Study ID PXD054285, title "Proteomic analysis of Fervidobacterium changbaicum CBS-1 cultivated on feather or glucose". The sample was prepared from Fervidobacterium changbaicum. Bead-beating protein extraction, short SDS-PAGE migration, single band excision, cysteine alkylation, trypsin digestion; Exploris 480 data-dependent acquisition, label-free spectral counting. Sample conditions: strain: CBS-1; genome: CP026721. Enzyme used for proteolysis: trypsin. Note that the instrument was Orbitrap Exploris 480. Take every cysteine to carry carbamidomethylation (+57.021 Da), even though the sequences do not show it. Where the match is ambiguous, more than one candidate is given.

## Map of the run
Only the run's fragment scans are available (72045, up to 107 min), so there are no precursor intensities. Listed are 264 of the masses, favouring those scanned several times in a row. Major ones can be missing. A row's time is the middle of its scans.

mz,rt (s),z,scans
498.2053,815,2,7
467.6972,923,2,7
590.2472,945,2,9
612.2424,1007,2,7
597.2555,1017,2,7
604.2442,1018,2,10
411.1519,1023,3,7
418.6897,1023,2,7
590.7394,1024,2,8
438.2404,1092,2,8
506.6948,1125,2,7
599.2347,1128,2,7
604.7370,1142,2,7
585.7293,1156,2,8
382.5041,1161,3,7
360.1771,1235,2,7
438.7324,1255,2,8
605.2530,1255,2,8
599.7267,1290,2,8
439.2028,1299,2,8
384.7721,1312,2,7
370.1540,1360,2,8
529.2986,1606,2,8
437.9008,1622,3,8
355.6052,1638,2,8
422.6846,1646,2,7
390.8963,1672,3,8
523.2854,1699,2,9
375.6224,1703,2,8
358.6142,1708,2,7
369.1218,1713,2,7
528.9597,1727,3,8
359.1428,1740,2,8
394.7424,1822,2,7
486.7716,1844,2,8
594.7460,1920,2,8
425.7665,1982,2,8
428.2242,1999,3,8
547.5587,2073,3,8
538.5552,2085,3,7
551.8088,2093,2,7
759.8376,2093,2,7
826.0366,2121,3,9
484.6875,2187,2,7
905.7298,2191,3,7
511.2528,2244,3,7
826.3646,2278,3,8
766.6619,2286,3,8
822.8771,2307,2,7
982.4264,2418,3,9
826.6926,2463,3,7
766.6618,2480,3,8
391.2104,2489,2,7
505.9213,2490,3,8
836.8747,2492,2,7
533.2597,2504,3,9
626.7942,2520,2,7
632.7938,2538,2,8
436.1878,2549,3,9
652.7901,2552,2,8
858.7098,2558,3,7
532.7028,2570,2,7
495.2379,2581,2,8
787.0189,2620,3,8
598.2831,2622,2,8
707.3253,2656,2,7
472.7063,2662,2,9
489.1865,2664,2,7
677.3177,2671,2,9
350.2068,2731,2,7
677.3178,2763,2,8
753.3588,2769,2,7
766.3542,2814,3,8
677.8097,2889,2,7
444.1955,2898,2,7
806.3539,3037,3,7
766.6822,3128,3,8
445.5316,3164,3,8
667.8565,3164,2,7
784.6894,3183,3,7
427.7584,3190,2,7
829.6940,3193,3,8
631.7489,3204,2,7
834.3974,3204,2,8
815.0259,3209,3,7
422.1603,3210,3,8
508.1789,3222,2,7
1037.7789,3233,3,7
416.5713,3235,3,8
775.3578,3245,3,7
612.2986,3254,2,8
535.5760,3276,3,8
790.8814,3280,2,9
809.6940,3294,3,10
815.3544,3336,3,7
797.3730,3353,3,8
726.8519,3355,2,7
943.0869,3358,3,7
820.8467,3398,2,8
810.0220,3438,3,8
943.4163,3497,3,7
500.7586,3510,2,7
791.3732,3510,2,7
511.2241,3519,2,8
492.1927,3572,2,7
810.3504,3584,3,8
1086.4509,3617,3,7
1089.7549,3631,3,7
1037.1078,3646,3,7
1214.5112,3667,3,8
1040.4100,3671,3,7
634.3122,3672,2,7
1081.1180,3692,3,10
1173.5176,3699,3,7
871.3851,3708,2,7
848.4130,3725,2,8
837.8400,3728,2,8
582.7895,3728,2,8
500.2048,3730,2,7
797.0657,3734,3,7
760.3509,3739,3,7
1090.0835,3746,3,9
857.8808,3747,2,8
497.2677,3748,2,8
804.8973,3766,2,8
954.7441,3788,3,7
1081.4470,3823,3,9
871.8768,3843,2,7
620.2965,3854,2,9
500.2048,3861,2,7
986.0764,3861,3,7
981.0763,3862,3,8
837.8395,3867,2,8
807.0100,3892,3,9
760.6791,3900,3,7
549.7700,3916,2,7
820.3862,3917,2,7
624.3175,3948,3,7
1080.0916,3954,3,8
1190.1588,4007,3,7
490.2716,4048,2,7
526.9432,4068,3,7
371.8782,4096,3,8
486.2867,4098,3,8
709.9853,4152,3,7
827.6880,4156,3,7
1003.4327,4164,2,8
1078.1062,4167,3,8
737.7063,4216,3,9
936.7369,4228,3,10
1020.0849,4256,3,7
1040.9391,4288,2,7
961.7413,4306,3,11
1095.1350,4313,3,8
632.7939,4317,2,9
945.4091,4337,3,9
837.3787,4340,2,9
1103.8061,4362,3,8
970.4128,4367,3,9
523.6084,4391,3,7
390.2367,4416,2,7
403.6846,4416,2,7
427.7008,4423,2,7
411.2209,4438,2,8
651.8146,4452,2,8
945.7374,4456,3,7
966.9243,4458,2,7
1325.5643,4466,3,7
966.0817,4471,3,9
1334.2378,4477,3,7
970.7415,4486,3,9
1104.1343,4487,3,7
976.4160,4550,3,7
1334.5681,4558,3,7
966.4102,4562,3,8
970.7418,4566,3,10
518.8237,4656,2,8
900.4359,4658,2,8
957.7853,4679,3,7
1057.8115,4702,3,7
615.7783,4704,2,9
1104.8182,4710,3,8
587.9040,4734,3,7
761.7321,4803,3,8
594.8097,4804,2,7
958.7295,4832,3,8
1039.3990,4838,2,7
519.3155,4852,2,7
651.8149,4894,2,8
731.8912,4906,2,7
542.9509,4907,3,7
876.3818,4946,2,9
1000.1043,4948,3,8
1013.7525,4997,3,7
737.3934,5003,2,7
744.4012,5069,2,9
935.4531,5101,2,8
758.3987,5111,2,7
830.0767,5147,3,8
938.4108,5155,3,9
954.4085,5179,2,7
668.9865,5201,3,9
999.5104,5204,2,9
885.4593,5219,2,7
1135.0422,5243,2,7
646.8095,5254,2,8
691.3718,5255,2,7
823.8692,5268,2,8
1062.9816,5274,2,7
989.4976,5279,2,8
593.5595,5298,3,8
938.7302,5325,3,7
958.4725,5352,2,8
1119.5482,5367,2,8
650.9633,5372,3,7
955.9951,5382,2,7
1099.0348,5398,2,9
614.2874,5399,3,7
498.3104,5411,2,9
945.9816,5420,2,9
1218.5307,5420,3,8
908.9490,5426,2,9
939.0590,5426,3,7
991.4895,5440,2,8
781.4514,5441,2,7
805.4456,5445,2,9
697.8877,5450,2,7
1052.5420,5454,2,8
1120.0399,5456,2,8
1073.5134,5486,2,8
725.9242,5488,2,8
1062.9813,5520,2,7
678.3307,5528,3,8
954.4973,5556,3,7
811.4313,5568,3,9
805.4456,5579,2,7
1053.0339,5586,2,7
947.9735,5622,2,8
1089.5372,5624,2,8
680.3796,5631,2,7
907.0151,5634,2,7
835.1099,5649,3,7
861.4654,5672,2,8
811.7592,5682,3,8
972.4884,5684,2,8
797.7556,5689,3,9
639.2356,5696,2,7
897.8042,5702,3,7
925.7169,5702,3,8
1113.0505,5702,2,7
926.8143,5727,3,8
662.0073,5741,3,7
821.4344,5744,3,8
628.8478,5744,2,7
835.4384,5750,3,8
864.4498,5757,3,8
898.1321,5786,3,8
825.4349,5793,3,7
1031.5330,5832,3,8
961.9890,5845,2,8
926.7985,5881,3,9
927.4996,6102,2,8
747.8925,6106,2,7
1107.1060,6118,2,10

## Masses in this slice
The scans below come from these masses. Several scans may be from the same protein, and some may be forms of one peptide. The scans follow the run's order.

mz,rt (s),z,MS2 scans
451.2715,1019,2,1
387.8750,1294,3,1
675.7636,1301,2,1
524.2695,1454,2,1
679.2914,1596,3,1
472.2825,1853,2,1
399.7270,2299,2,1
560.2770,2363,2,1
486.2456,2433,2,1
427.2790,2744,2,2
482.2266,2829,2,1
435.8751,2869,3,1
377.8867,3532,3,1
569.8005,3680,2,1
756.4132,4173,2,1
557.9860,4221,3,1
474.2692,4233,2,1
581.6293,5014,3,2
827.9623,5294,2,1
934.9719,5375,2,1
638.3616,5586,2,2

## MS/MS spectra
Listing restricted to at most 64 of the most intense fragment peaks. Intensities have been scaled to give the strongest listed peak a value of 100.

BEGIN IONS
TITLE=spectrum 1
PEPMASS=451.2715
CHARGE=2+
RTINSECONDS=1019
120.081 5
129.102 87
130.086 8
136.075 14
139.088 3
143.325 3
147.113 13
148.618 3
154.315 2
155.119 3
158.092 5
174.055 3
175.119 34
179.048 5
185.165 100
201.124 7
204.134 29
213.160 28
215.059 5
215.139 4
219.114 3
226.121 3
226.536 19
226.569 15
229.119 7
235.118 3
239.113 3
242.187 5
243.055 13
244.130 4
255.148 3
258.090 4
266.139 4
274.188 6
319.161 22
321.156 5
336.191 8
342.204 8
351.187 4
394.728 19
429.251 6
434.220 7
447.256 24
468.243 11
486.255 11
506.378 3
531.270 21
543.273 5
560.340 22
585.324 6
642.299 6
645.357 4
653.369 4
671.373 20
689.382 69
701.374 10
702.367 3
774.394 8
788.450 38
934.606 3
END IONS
Fragment assignments: 129.102 y1-H2O, 130.086 y1-NH3, 147.113 y1, 185.165 a2, 201.124 internal VE-CO, 204.134 y2, 213.160 b2, 229.119 internal VE, 242.187 internal IK, 244.130 internal KD, 319.161 y3, 336.191 y6-H2O++, 342.204 b3, 394.728 y7++, 447.256 y4, 486.255 internal EIKD, 560.340 y5, 671.373 y6-H2O, 689.382 y6, 788.450 y7
Proposed peptide: IVEIKDGK
Est. probability: 0.99
From: Acetamidase (CBS1_08860, A0ABX5QTK5)

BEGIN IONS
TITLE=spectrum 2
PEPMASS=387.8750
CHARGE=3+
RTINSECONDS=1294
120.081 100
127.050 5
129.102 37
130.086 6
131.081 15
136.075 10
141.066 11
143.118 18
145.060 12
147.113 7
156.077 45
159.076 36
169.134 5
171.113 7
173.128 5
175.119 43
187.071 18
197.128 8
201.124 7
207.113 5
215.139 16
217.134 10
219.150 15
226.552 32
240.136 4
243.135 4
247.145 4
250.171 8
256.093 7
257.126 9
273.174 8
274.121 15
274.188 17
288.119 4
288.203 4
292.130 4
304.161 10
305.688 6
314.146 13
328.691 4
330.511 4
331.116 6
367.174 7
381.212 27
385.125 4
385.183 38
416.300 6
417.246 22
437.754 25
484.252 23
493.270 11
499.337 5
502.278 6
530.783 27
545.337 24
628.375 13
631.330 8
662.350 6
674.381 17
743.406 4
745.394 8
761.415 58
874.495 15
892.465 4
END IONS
Fragment assignments: 131.081 a2, 141.066 b2-H2O, 159.076 b2, 175.119 y1, 273.174 y4++, 288.119 b3, 304.161 y2, 328.691 y5-H2O++, 381.212 y6++, 417.246 y3, 437.754 y7++, 493.270 y8-H2O++, 502.278 y8++, 530.783 y9++, 545.337 y4, 674.381 y5, 743.406 y6-H2O, 761.415 y6, 874.495 y7
Proposed peptide: TGEISEKLER
Est. probability: 0.99
From: Small ribosomal subunit biogenesis GTPase RsgA (rsgA, A0ABX5QT03)

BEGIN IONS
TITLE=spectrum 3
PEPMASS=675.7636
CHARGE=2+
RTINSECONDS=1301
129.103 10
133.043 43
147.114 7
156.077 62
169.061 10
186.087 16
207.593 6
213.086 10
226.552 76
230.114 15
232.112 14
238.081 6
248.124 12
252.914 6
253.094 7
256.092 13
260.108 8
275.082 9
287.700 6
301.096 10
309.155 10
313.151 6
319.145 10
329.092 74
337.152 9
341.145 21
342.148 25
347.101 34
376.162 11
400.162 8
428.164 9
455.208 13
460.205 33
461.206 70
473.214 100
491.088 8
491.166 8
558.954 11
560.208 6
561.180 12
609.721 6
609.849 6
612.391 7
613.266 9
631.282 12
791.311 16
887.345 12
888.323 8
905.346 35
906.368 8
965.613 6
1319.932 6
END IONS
Fragment assignments: 133.043 Imm-C(cam), 156.077 y1, 169.061 b2-H2O, 232.112 internal CV-CO, 260.108 internal CV, 275.082 internal NC, 313.151 internal GTPG, 319.145 y2, 329.092 b3-H2O, 347.101 b3, 376.162 y3, 428.164 b4-H2O, 473.214 y4, 560.208 b5, 613.266 y6-H2O, 631.282 y6, 791.311 y7, 887.345 y8-H2O, 888.323 y8-NH3, 905.346 y8
Proposed peptide: EGCVNCGTPGYH
Est. probability: 0.99
From: Acetamidase (CBS1_08860, A0ABX5QTK5)

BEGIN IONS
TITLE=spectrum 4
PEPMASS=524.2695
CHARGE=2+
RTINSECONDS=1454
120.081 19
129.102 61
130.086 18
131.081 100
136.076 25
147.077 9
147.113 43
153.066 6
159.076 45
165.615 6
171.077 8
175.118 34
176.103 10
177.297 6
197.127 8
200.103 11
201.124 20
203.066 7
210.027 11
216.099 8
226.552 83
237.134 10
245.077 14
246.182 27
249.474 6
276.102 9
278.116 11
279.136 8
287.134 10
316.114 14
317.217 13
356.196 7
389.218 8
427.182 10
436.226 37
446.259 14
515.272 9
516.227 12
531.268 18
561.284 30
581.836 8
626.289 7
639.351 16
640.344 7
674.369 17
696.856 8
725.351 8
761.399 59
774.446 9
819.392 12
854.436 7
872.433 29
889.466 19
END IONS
Fragment assignments: 129.102 y1-H2O, 130.086 y1-NH3, 131.081 a2, 147.113 y1, 159.076 b2, 200.103 internal AQ, 201.124 internal SL, 216.099 internal QS, 245.077 internal DE, 246.182 y2, 287.134 b3, 316.114 internal DEA, 317.217 y3, 436.226 y8-H2O++, 446.259 y4, 561.284 y5, 674.369 y6, 761.399 y7, 872.433 y8-NH3, 889.466 y8
Proposed peptide: SAQSLDEAVK
Est. probability: 0.99
From: Acetamidase (CBS1_08860, A0ABX5QTK5)

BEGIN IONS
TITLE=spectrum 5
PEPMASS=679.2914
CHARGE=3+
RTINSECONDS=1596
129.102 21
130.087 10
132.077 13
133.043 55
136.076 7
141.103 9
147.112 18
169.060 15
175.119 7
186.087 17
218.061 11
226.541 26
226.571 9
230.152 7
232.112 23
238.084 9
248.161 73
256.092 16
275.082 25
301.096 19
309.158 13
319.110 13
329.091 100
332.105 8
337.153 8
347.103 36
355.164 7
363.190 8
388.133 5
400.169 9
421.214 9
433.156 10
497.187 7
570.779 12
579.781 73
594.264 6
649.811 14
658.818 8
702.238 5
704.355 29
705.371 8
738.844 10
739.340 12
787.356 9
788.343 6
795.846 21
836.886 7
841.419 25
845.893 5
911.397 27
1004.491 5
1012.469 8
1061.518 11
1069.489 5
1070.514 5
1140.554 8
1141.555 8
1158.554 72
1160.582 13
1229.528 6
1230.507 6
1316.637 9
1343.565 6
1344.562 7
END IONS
Against scan 3, the neutral mass is about 685.34 Da heavier. Recurring here: that scan's b3. Shifted by that mass: scan 3's y1 to 841.419 (y8 here), y2 to 1004.491 (y9 here), y3 to 1061.518 (y10 here), y4 to 1158.554 (y11 here), y6 to 1316.637 (y13 here).
Fragment assignments: 129.102 y1-H2O, 130.087 y1-NH3, 133.043 Imm-C(cam), 136.076 Imm-Y, 147.112 y1, 169.060 b2-H2O, 218.061 internal GC, 230.152 y2-H2O, 248.161 y2, 275.082 internal NC, 319.110 a3, 329.091 b3-H2O, 332.105 internal NCG, 347.103 b3, 363.190 y3, 421.214 y8++, 570.779 y11-H2O++, 579.781 y11++, 649.811 y13-H2O++, 658.818 y13++, 702.238 b6-H2O, 704.355 y7, 738.844 y14++, 739.340 y14++ 13C, 795.846 y15++, 836.886 y16-NH3++, 841.419 y8, 1004.491 y9, 1061.518 y10, 1140.554 y11-H2O, 1141.555 y11-H2O 13C, 1158.554 y11, 1316.637 y13
Proposed peptide: EGCVNCGTPGYHGGNLDTK
Est. probability: 0.99
From: Acetamidase (CBS1_08860, A0ABX5QTK5)

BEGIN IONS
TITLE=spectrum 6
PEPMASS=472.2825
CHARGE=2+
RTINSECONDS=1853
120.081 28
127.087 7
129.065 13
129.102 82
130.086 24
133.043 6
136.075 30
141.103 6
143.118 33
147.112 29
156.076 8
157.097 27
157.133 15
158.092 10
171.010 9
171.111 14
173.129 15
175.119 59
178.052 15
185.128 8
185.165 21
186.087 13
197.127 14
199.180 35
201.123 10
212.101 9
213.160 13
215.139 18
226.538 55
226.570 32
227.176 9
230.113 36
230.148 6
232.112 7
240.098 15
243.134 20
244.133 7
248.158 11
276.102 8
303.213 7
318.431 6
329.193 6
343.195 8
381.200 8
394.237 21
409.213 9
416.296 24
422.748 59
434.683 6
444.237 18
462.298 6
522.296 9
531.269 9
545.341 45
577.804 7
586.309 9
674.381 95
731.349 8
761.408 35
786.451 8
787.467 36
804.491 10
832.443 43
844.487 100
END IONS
Fragment assignments: 129.102 a2, 143.118 internal GL-CO, 157.097 b2, 158.092 y1-NH3, 171.111 internal GL, 175.119 y1, 215.139 internal LE-CO, 243.134 internal LE, 303.213 y2, 394.237 y6++, 416.296 y3, 422.748 y7++, 545.341 y4, 674.381 y5, 787.467 y6, 844.487 y7
Proposed peptide: VGLEELKR
Est. probability: 0.99
From: Small ribosomal subunit biogenesis GTPase RsgA (rsgA, A0ABX5QT03)

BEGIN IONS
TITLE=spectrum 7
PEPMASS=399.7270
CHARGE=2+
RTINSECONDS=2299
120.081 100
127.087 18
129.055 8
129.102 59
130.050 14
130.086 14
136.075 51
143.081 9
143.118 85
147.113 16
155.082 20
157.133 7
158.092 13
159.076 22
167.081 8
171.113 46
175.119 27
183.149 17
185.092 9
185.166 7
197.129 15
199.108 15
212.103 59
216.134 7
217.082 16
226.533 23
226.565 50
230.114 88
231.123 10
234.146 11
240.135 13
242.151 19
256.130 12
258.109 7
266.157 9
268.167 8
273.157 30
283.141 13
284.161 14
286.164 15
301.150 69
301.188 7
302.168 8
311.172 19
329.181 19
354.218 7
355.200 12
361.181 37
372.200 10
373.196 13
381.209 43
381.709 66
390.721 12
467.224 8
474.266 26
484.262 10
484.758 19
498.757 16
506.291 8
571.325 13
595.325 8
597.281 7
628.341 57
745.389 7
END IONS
Fragment assignments: 143.118 a2, 158.092 y1-NH3, 171.113 b2, 175.119 y1, 268.167 internal LGP, 286.164 y5++, 361.181 y3, 390.721 precursor-H2O++, 474.266 y4, 571.325 y5, 628.341 y6
Proposed peptide: GLGPLGER
Est. probability: 0.80
From: Acetamidase (CBS1_08860, A0ABX5QTK5), if the peptide is right

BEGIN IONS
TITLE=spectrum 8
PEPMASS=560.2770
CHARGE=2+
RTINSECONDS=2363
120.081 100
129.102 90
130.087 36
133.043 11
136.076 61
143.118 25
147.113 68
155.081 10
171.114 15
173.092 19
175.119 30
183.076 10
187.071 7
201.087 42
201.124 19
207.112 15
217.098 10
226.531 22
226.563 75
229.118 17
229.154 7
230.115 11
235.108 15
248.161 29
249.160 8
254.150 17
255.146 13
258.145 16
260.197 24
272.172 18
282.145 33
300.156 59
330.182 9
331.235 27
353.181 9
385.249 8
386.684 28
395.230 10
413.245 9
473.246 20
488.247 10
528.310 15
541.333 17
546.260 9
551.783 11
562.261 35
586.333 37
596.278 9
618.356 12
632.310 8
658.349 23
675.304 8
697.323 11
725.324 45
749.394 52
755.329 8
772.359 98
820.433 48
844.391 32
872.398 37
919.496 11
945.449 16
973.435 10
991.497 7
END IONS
Fragment assignments: 120.081 Imm-F, 129.102 y1-H2O, 130.087 y1-NH3, 136.076 Imm-Y, 147.113 y1, 248.161 y2, 395.230 y3, 562.261 b4, 725.324 b5, 872.398 b6, 945.449 a7, 973.435 b7
Proposed peptide: RFEEYFTK
Est. probability: 0.95
From: Acetamidase (CBS1_08860, A0ABX5QTK5)

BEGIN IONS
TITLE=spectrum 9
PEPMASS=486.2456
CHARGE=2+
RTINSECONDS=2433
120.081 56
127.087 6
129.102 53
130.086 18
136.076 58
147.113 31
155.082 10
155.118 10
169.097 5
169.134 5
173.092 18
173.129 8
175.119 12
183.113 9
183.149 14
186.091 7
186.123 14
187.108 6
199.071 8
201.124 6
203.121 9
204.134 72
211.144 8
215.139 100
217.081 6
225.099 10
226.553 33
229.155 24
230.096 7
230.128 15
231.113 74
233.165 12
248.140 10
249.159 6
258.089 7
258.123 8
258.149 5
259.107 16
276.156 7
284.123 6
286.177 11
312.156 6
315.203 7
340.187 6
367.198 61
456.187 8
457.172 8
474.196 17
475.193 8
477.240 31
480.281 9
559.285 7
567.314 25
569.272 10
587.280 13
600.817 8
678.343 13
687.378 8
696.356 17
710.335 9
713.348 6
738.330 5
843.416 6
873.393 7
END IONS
Fragment assignments: 120.081 Imm-F, 129.102 y1-H2O, 130.086 y1-NH3, 136.076 Imm-Y, 147.113 y1, 173.129 internal SI-CO, 183.113 internal SI-H2O, 186.123 y2-H2O, 187.108 y2-NH3, 199.071 internal ES-H2O, 201.124 internal SI, 204.134 y2, 217.081 internal ES, 248.140 a2, 258.123 b2-H2O, 259.107 b2-NH3, 367.198 y3, 474.196 b4-H2O, 477.240 precursor-H2O++, 480.281 y4, 567.314 y5, 587.280 b5-H2O, 678.343 y6-H2O, 696.356 y6
Proposed peptide: QFESIYGK
Est. probability: 0.99
From: Small ribosomal subunit biogenesis GTPase RsgA (rsgA, A0ABX5QT03)

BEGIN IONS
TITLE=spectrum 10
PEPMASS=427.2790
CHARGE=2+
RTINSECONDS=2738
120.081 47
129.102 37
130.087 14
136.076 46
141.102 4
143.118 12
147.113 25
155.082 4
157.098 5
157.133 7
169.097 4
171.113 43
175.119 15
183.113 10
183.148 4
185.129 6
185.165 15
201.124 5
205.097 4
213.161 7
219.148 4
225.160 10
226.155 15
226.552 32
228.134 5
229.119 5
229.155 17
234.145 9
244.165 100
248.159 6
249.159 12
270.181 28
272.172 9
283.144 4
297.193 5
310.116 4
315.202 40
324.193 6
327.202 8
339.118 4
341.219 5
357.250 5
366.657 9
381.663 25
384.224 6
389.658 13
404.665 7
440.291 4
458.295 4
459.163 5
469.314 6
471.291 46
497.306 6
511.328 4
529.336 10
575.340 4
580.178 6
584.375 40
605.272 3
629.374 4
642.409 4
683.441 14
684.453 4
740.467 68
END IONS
Fragment assignments: 129.102 y1-H2O, 130.087 y1-NH3, 141.102 internal AP-CO, 143.118 a2, 147.113 y1, 157.098 internal GV, 169.097 internal AP, 171.113 b2, 185.165 internal VI-CO, 213.161 internal VI, 226.155 y2-H2O, 228.134 internal GVA, 244.165 y2, 270.181 b3, 297.193 y3-H2O, 315.202 y3, 327.202 internal GVIG, 341.219 internal IGVA, 440.291 b5, 471.291 y5, 584.375 y6, 683.441 y7, 740.467 y8
Proposed peptide: IGVIGVAPK
Est. probability: 0.99
From: Acetamidase (CBS1_08860, A0ABX5QTK5)

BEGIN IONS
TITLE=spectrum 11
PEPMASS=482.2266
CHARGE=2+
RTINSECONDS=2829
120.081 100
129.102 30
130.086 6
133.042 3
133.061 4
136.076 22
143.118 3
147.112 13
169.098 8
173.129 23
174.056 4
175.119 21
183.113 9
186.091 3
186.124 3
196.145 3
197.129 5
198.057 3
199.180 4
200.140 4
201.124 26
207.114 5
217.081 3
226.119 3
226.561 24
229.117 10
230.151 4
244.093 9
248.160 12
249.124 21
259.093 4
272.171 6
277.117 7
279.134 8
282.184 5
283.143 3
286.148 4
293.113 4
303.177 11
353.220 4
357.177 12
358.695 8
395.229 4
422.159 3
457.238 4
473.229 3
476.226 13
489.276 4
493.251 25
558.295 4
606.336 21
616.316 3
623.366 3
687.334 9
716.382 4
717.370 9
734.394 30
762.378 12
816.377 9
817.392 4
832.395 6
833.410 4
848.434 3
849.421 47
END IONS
Compared with scan 8, the neutral mass is about 156.10 Da lighter. The peaks in common include that scan's y1, y2 and y3.
Fragment assignments: 120.081 Imm-F, 129.102 y1-H2O, 130.086 y1-NH3, 136.076 Imm-Y, 147.112 y1, 230.151 y2-H2O, 248.160 y2, 249.124 a2, 277.117 b2, 395.229 y3, 422.159 internal EEY, 558.295 y4, 687.334 y5, 816.377 y6
Proposed peptide: FEEYFTK
Est. probability: 0.99
From: Acetamidase (CBS1_08860, A0ABX5QTK5)

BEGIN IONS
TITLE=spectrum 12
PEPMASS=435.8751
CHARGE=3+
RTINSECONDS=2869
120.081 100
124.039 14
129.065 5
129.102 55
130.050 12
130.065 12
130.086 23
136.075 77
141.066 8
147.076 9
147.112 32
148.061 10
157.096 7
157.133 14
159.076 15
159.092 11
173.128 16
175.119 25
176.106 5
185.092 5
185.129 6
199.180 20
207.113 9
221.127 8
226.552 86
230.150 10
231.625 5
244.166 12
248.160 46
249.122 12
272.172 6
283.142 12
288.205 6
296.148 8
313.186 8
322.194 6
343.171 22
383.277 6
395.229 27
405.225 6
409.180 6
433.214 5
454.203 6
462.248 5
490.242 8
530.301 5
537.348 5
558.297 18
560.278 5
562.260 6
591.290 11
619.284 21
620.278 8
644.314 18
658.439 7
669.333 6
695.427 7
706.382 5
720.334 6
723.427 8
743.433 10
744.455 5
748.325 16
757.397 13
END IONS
Against scan 8, this peptide measures about 186.06 Da heavier. Recurring here: that scan's y1, y2 and y3. Shifted by that mass: that scan's b4 to 748.325 (b6 here).
Fragment assignments: 120.081 Imm-F, 129.102 y1-H2O, 130.086 y1-NH3, 136.075 Imm-Y, 147.112 y1, 159.076 a2, 221.127 internal FT-CO, 230.150 y2-H2O, 248.160 y2, 249.122 internal FT, 343.171 b3, 395.229 y3, 462.248 a4, 490.242 b4, 558.297 y4, 560.278 y8++, 562.260 internal ERFE, 591.290 a5, 619.284 b5, 720.334 a6, 748.325 b6
Proposed peptide: GERFEEYFTK
Est. probability: 0.99
From: Acetamidase (CBS1_08860, A0ABX5QTK5)

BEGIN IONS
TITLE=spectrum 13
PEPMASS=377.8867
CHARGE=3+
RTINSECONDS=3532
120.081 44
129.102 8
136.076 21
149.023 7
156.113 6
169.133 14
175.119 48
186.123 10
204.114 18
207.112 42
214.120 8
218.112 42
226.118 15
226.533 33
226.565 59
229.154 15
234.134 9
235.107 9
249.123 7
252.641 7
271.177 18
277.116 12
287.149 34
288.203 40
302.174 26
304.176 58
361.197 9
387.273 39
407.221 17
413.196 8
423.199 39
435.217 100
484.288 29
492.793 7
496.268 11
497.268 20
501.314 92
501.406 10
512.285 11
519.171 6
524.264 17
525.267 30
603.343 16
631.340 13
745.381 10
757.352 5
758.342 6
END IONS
Fragment assignments: 120.081 Imm-F, 175.119 y1, 186.123 internal VN-CO, 214.120 internal VN, 218.112 b3++, 271.177 y2-NH3, 287.149 b2-NH3, 288.203 y2, 304.176 b2, 387.273 y3, 407.221 a3, 435.217 b3, 484.288 y4-NH3, 492.793 y8++, 501.314 y4, 603.343 a5, 631.340 b5, 745.381 b6
Proposed peptide: FRMPVNVLR
Est. probability: 0.99
From: Acetamidase (CBS1_08860, A0ABX5QTK5)

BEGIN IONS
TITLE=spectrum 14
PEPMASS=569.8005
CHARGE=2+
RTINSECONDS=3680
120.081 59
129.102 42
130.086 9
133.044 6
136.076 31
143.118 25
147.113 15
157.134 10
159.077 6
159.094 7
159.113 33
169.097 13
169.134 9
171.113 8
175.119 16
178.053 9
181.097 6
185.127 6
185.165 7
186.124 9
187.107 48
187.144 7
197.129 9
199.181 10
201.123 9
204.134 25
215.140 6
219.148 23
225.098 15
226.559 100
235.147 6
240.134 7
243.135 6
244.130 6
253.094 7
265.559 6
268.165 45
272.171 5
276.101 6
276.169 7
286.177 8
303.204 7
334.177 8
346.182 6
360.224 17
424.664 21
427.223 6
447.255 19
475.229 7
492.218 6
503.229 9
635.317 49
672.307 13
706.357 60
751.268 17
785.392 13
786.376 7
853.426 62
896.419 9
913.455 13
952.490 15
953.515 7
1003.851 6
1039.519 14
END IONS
Fragment assignments: 120.081 Imm-F, 129.102 y1-H2O, 130.086 y1-NH3, 147.113 y1, 159.113 a2, 169.097 b2-H2O, 186.124 y2-H2O, 187.107 b2, 204.134 y2, 244.130 internal SGV, 268.165 b3-H2O, 276.101 internal GMS, 286.177 b3, 303.204 y3, 334.177 internal SVF, 360.224 y4, 427.223 y9++, 447.255 y5, 635.317 y7, 706.357 y8, 853.426 y9, 952.490 y10, 1039.519 y11
Proposed peptide: VSVFAGMSGVGK
Est. probability: 0.99
From: Small ribosomal subunit biogenesis GTPase RsgA (rsgA, A0ABX5QT03)

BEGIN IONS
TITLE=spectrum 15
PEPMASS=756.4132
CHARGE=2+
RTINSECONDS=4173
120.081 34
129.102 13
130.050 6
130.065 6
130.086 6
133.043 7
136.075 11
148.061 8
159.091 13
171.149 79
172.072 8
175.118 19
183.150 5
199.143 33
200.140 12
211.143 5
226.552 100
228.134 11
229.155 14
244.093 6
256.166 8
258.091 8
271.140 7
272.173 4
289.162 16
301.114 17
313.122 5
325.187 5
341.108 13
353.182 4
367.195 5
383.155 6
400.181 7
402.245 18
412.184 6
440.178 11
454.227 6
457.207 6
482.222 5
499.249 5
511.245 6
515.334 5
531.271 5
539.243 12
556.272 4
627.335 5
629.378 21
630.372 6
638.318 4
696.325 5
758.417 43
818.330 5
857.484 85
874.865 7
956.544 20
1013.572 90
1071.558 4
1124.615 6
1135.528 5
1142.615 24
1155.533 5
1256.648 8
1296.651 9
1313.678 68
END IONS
Fragment assignments: 171.149 a2, 172.072 internal GN, 175.118 y1, 199.143 b2, 200.140 internal NI-CO, 228.134 internal NI, 244.093 internal NE, 256.166 b3, 271.140 internal VGN, 289.162 y2, 301.114 internal GNE, 353.182 b4-NH3, 400.181 internal VGNE, 402.245 y3, 482.222 b5-NH3, 499.249 b5, 515.334 y4, 539.243 b6-NH3, 556.272 b6, 629.378 y5, 638.318 b7-NH3, 758.417 y6, 857.484 y7, 956.544 y8, 1013.572 y9, 1124.615 y10-H2O, 1142.615 y10, 1256.648 y11, 1296.651 y12-NH3, 1313.678 y12
Proposed peptide: VVGNEGVVENILNR
Est. probability: 0.99
From: Small ribosomal subunit biogenesis GTPase RsgA (rsgA, A0ABX5QT03)

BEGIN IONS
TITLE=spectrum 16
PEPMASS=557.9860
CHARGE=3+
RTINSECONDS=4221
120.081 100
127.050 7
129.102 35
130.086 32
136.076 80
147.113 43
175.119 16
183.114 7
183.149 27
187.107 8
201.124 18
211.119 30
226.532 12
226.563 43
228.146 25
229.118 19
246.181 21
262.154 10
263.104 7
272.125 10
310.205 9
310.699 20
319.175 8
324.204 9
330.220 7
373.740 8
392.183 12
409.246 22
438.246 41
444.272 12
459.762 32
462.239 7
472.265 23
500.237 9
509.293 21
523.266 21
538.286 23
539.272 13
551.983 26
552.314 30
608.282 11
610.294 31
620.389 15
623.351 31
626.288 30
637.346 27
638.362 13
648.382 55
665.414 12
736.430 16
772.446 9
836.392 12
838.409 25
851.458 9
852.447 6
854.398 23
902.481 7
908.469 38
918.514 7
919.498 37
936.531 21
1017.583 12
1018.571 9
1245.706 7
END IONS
Fragment assignments: 129.102 y1-H2O, 130.086 y1-NH3, 136.076 Imm-Y, 147.113 y1, 201.124 internal VE-CO, 229.118 internal VE, 246.181 y2, 272.125 internal VGD, 319.175 y5++, 324.204 b6-H2O++, 373.740 b7-H2O++, 392.183 internal VEY, 409.246 y3, 438.246 b4-NH3, 459.762 b9-H2O++, 509.293 b10-H2O++, 538.286 y4, 551.983 precursor-H2O+++, 552.314 b5, 623.351 b12-H2O++, 637.346 y5, 648.382 b6-NH3, 665.414 b6, 736.430 y6, 772.446 y14++, 851.458 y7, 908.469 y8, 918.514 b9-H2O, 919.498 b9-NH3, 936.531 b9, 1017.583 b10-H2O, 1018.571 b10-NH3, 1245.706 b12-H2O
Proposed peptide: QGIRPIVGDVVEYVK
Est. probability: 0.99
From: Small ribosomal subunit biogenesis GTPase RsgA (rsgA, A0ABX5QT03)

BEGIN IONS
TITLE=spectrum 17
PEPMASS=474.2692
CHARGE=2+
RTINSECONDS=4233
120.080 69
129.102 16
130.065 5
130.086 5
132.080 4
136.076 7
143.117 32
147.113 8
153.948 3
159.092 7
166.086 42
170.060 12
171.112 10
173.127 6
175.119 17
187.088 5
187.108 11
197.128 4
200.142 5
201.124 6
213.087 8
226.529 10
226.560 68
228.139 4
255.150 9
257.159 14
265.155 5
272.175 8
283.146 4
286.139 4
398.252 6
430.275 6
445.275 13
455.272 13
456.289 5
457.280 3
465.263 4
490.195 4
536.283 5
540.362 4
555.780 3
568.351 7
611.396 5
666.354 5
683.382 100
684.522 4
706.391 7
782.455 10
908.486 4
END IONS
Fragment assignments: 120.080 Imm-F, 143.117 internal LG-CO, 166.086 y1, 171.112 internal LG, 228.139 b4++, 265.155 y2, 286.139 internal GID, 398.252 b3, 455.272 b4, 465.263 precursor-H2O++, 540.362 a5, 568.351 b5, 666.354 b6-NH3, 683.382 b6, 782.455 b7
Proposed peptide: RQLGIDVF
Est. probability: 0.95
From: Acetamidase (CBS1_08860, A0ABX5QTK5)

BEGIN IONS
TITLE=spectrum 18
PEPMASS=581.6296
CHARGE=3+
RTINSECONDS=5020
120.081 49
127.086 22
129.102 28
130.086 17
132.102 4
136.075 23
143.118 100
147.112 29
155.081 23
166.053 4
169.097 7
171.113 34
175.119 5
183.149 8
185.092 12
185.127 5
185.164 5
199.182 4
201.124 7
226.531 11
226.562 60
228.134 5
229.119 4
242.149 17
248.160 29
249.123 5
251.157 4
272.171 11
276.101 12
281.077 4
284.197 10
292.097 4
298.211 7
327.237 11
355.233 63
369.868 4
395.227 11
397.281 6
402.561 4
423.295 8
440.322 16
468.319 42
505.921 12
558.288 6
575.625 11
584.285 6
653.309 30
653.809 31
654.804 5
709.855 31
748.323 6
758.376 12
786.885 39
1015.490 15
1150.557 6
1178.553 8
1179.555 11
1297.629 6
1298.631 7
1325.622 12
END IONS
Relative to scan 12, this peptide measures about 437.26 Da heavier. Shared peaks include scan 12's y1, y2, y3 and y4.
Fragment assignments: 120.081 Imm-F, 127.086 internal GP-CO, 129.102 y1-H2O, 130.086 y1-NH3, 136.075 Imm-Y, 143.118 a2, 147.112 y1, 155.081 internal GP, 171.113 b2, 228.134 b3, 248.160 y2, 249.123 internal FT, 395.227 y3, 505.921 y12+++, 558.288 y4, 575.625 precursor-H2O+++, 584.285 b11-H2O++, 653.309 y10++, 653.809 y10++ 13C, 709.855 y11++, 758.376 y12++, 786.885 y13++
Proposed peptide: GLGPLGERFEEYFTK
Est. probability: 0.99
From: Acetamidase (CBS1_08860, A0ABX5QTK5)

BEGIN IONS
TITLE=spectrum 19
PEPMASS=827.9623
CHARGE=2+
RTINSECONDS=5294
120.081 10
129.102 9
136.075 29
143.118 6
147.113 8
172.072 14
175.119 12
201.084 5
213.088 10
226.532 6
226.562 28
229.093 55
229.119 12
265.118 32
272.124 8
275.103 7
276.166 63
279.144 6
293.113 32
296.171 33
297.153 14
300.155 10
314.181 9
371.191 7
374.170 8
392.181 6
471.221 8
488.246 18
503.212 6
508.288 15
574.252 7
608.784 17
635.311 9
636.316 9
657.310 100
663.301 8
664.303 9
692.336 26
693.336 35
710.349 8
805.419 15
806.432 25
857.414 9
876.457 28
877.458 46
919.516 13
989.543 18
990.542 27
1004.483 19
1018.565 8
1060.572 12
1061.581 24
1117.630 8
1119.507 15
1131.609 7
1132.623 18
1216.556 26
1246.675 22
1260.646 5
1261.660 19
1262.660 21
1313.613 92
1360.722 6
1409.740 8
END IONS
Fragment assignments: 129.102 y1-H2O, 136.075 Imm-Y, 147.113 y1, 265.118 b3-NH3, 1018.565 b10, 1117.630 b11, 1246.675 b12, 1409.740 b13
Proposed peptide: [Gln->pyro-Glu]-QGIRPIVGDVVEYVK
Est. probability: 0.90
From: Small ribosomal subunit biogenesis GTPase RsgA (rsgA, A0ABX5QT03)
Further peaks fit a co-eluting peptide: EYVEAAIALGFPDTR (2+), giving 175.119 y1, 276.166 y2, 293.113 b2, 392.181 b3, 488.246 y4, 635.311 y5, 663.301 b6, 692.336 y6, 805.419 y7, 876.457 y8, 989.543 y9, 1060.572 y10, 1131.609 y11

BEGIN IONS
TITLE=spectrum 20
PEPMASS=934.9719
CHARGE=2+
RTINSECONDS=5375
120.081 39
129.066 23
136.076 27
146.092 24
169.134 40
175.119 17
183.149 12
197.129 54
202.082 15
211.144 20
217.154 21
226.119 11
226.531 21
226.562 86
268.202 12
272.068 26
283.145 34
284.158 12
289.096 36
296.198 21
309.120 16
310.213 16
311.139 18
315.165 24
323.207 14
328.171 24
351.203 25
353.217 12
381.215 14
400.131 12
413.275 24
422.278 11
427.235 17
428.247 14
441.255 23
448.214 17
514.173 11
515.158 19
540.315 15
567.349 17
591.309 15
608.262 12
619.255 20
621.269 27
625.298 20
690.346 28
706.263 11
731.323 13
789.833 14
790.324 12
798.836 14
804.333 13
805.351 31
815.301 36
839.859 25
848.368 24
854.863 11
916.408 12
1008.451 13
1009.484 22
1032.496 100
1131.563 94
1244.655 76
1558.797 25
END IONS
Fragment assignments: 120.081 Imm-F, 136.076 Imm-Y, 175.119 y1, 283.145 a2, 311.139 b2, 315.165 internal SNL, 428.247 internal SNLL, 448.214 y4, 625.298 b5, 690.346 y6, 916.408 y8-NH3, 1032.496 y9, 1131.563 y10, 1244.655 y11, 1558.797 y14
Proposed peptide: FYSNLLVVQDLESGER
Est. probability: 0.90
From: Small ribosomal subunit biogenesis GTPase RsgA (rsgA, A0ABX5QT03)

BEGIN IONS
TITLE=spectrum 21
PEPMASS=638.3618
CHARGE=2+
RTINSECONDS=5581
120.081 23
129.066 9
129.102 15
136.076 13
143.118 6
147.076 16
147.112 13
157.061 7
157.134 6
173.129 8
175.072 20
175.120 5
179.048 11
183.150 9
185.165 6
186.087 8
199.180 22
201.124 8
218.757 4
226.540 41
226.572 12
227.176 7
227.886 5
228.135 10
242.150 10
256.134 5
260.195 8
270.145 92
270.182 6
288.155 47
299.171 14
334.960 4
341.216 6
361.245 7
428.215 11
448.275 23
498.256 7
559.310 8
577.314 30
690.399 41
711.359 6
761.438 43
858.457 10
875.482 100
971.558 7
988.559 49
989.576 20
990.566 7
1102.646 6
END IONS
Fragment assignments: 129.102 y1-H2O, 147.076 a2, 147.112 y1, 157.061 b2-H2O, 173.129 internal SL-CO, 175.072 b2, 186.087 internal NA, 199.180 internal LL-CO, 201.124 internal SL, 227.176 internal LL, 228.135 internal LN, 260.195 y2, 270.145 b3-H2O, 288.155 b3, 299.171 internal LNA, 341.216 internal LLN, 361.245 y3, 428.215 internal NAIE, 448.275 y4, 498.256 b5-NH3, 559.310 y5-H2O, 577.314 y5, 690.399 y6, 761.438 y7, 858.457 y8-NH3, 875.482 y8, 988.559 y9
Proposed peptide: SSLLNAIESTLK
Est. probability: 0.99
From: Small ribosomal subunit biogenesis GTPase RsgA (rsgA, A0ABX5QT03)

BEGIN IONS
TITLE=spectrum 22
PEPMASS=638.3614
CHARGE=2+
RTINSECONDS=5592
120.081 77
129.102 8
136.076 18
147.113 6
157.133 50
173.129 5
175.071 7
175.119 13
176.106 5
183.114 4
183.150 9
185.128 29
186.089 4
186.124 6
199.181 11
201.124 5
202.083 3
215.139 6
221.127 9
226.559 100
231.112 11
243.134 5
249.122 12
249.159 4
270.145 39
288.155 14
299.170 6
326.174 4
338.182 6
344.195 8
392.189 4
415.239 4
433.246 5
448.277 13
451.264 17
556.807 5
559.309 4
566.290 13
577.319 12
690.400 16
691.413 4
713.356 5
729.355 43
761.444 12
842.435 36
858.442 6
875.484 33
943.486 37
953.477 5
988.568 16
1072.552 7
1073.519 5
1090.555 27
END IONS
The same precursor as scan 21 and at about the same time. The peaks in common include scan 21's b3, y1, y4, y5, y6, y7, y8 and y9.
Fragment assignments: 129.102 y1-H2O, 147.113 y1, 175.071 b2, 270.145 b3-H2O, 288.155 b3, 299.170 internal LNA, 448.277 y4, 559.309 y5-H2O, 577.319 y5, 690.400 y6, 761.444 y7, 875.484 y8, 988.568 y9
Proposed peptide: SSLLNAIESTLK
Est. probability: 0.99
From: Small ribosomal subunit biogenesis GTPase RsgA (rsgA, A0ABX5QT03)

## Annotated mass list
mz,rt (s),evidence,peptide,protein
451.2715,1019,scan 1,IVEIKDGK,Acetamidase (A0ABX5QTK5)
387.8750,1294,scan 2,TGEISEKLER,rsgA
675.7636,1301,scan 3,EGCVNCGTPGYH,Acetamidase (A0ABX5QTK5)
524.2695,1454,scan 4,SAQSLDEAVK,Acetamidase (A0ABX5QTK5)
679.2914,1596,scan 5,EGCVNCGTPGYHGGNLDTK,Acetamidase (A0ABX5QTK5)
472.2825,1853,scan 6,VGLEELKR,rsgA
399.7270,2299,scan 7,GLGPLGER (uncertain),"Acetamidase (A0ABX5QTK5), if the peptide is right"
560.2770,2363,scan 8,RFEEYFTK,Acetamidase (A0ABX5QTK5)
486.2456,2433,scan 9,QFESIYGK,rsgA
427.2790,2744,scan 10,IGVIGVAPK,Acetamidase (A0ABX5QTK5)
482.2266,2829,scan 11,FEEYFTK,Acetamidase (A0ABX5QTK5)
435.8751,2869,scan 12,GERFEEYFTK,Acetamidase (A0ABX5QTK5)
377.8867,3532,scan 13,FRMPVNVLR,Acetamidase (A0ABX5QTK5)
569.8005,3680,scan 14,VSVFAGMSGVGK,rsgA
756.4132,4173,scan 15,VVGNEGVVENILNR,rsgA
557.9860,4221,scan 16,QGIRPIVGDVVEYVK,rsgA
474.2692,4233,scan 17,RQLGIDVF,Acetamidase (A0ABX5QTK5)
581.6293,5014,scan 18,GLGPLGERFEEYFTK,Acetamidase (A0ABX5QTK5)
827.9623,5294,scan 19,[Gln->pyro-Glu]-QGIRPIVGDVVEYVK,rsgA
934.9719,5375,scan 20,FYSNLLVVQDLESGER,rsgA
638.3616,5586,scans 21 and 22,SSLLNAIESTLK,rsgA

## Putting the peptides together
- Scans 1, 3, 4, 5, 8, 10, 11, 12, 13, 17 and 18: 11 peptides of Acetamidase (CBS1_08860, A0ABX5QTK5). These scans cover residues 98-120, 134-161, 233-242 and 287-302 of its 302 residues. Scan 7 may belong here too.
- Scans 2, 6, 9, 14, 15, 16, 19, 20, 21 and 22: 8 peptides of Small ribosomal subunit biogenesis GTPase RsgA (rsgA, A0ABX5QT03). These scans cover residues 13-28, 40-68, 130-137, 150-157, 163-186 and 189-198 of its 297 residues.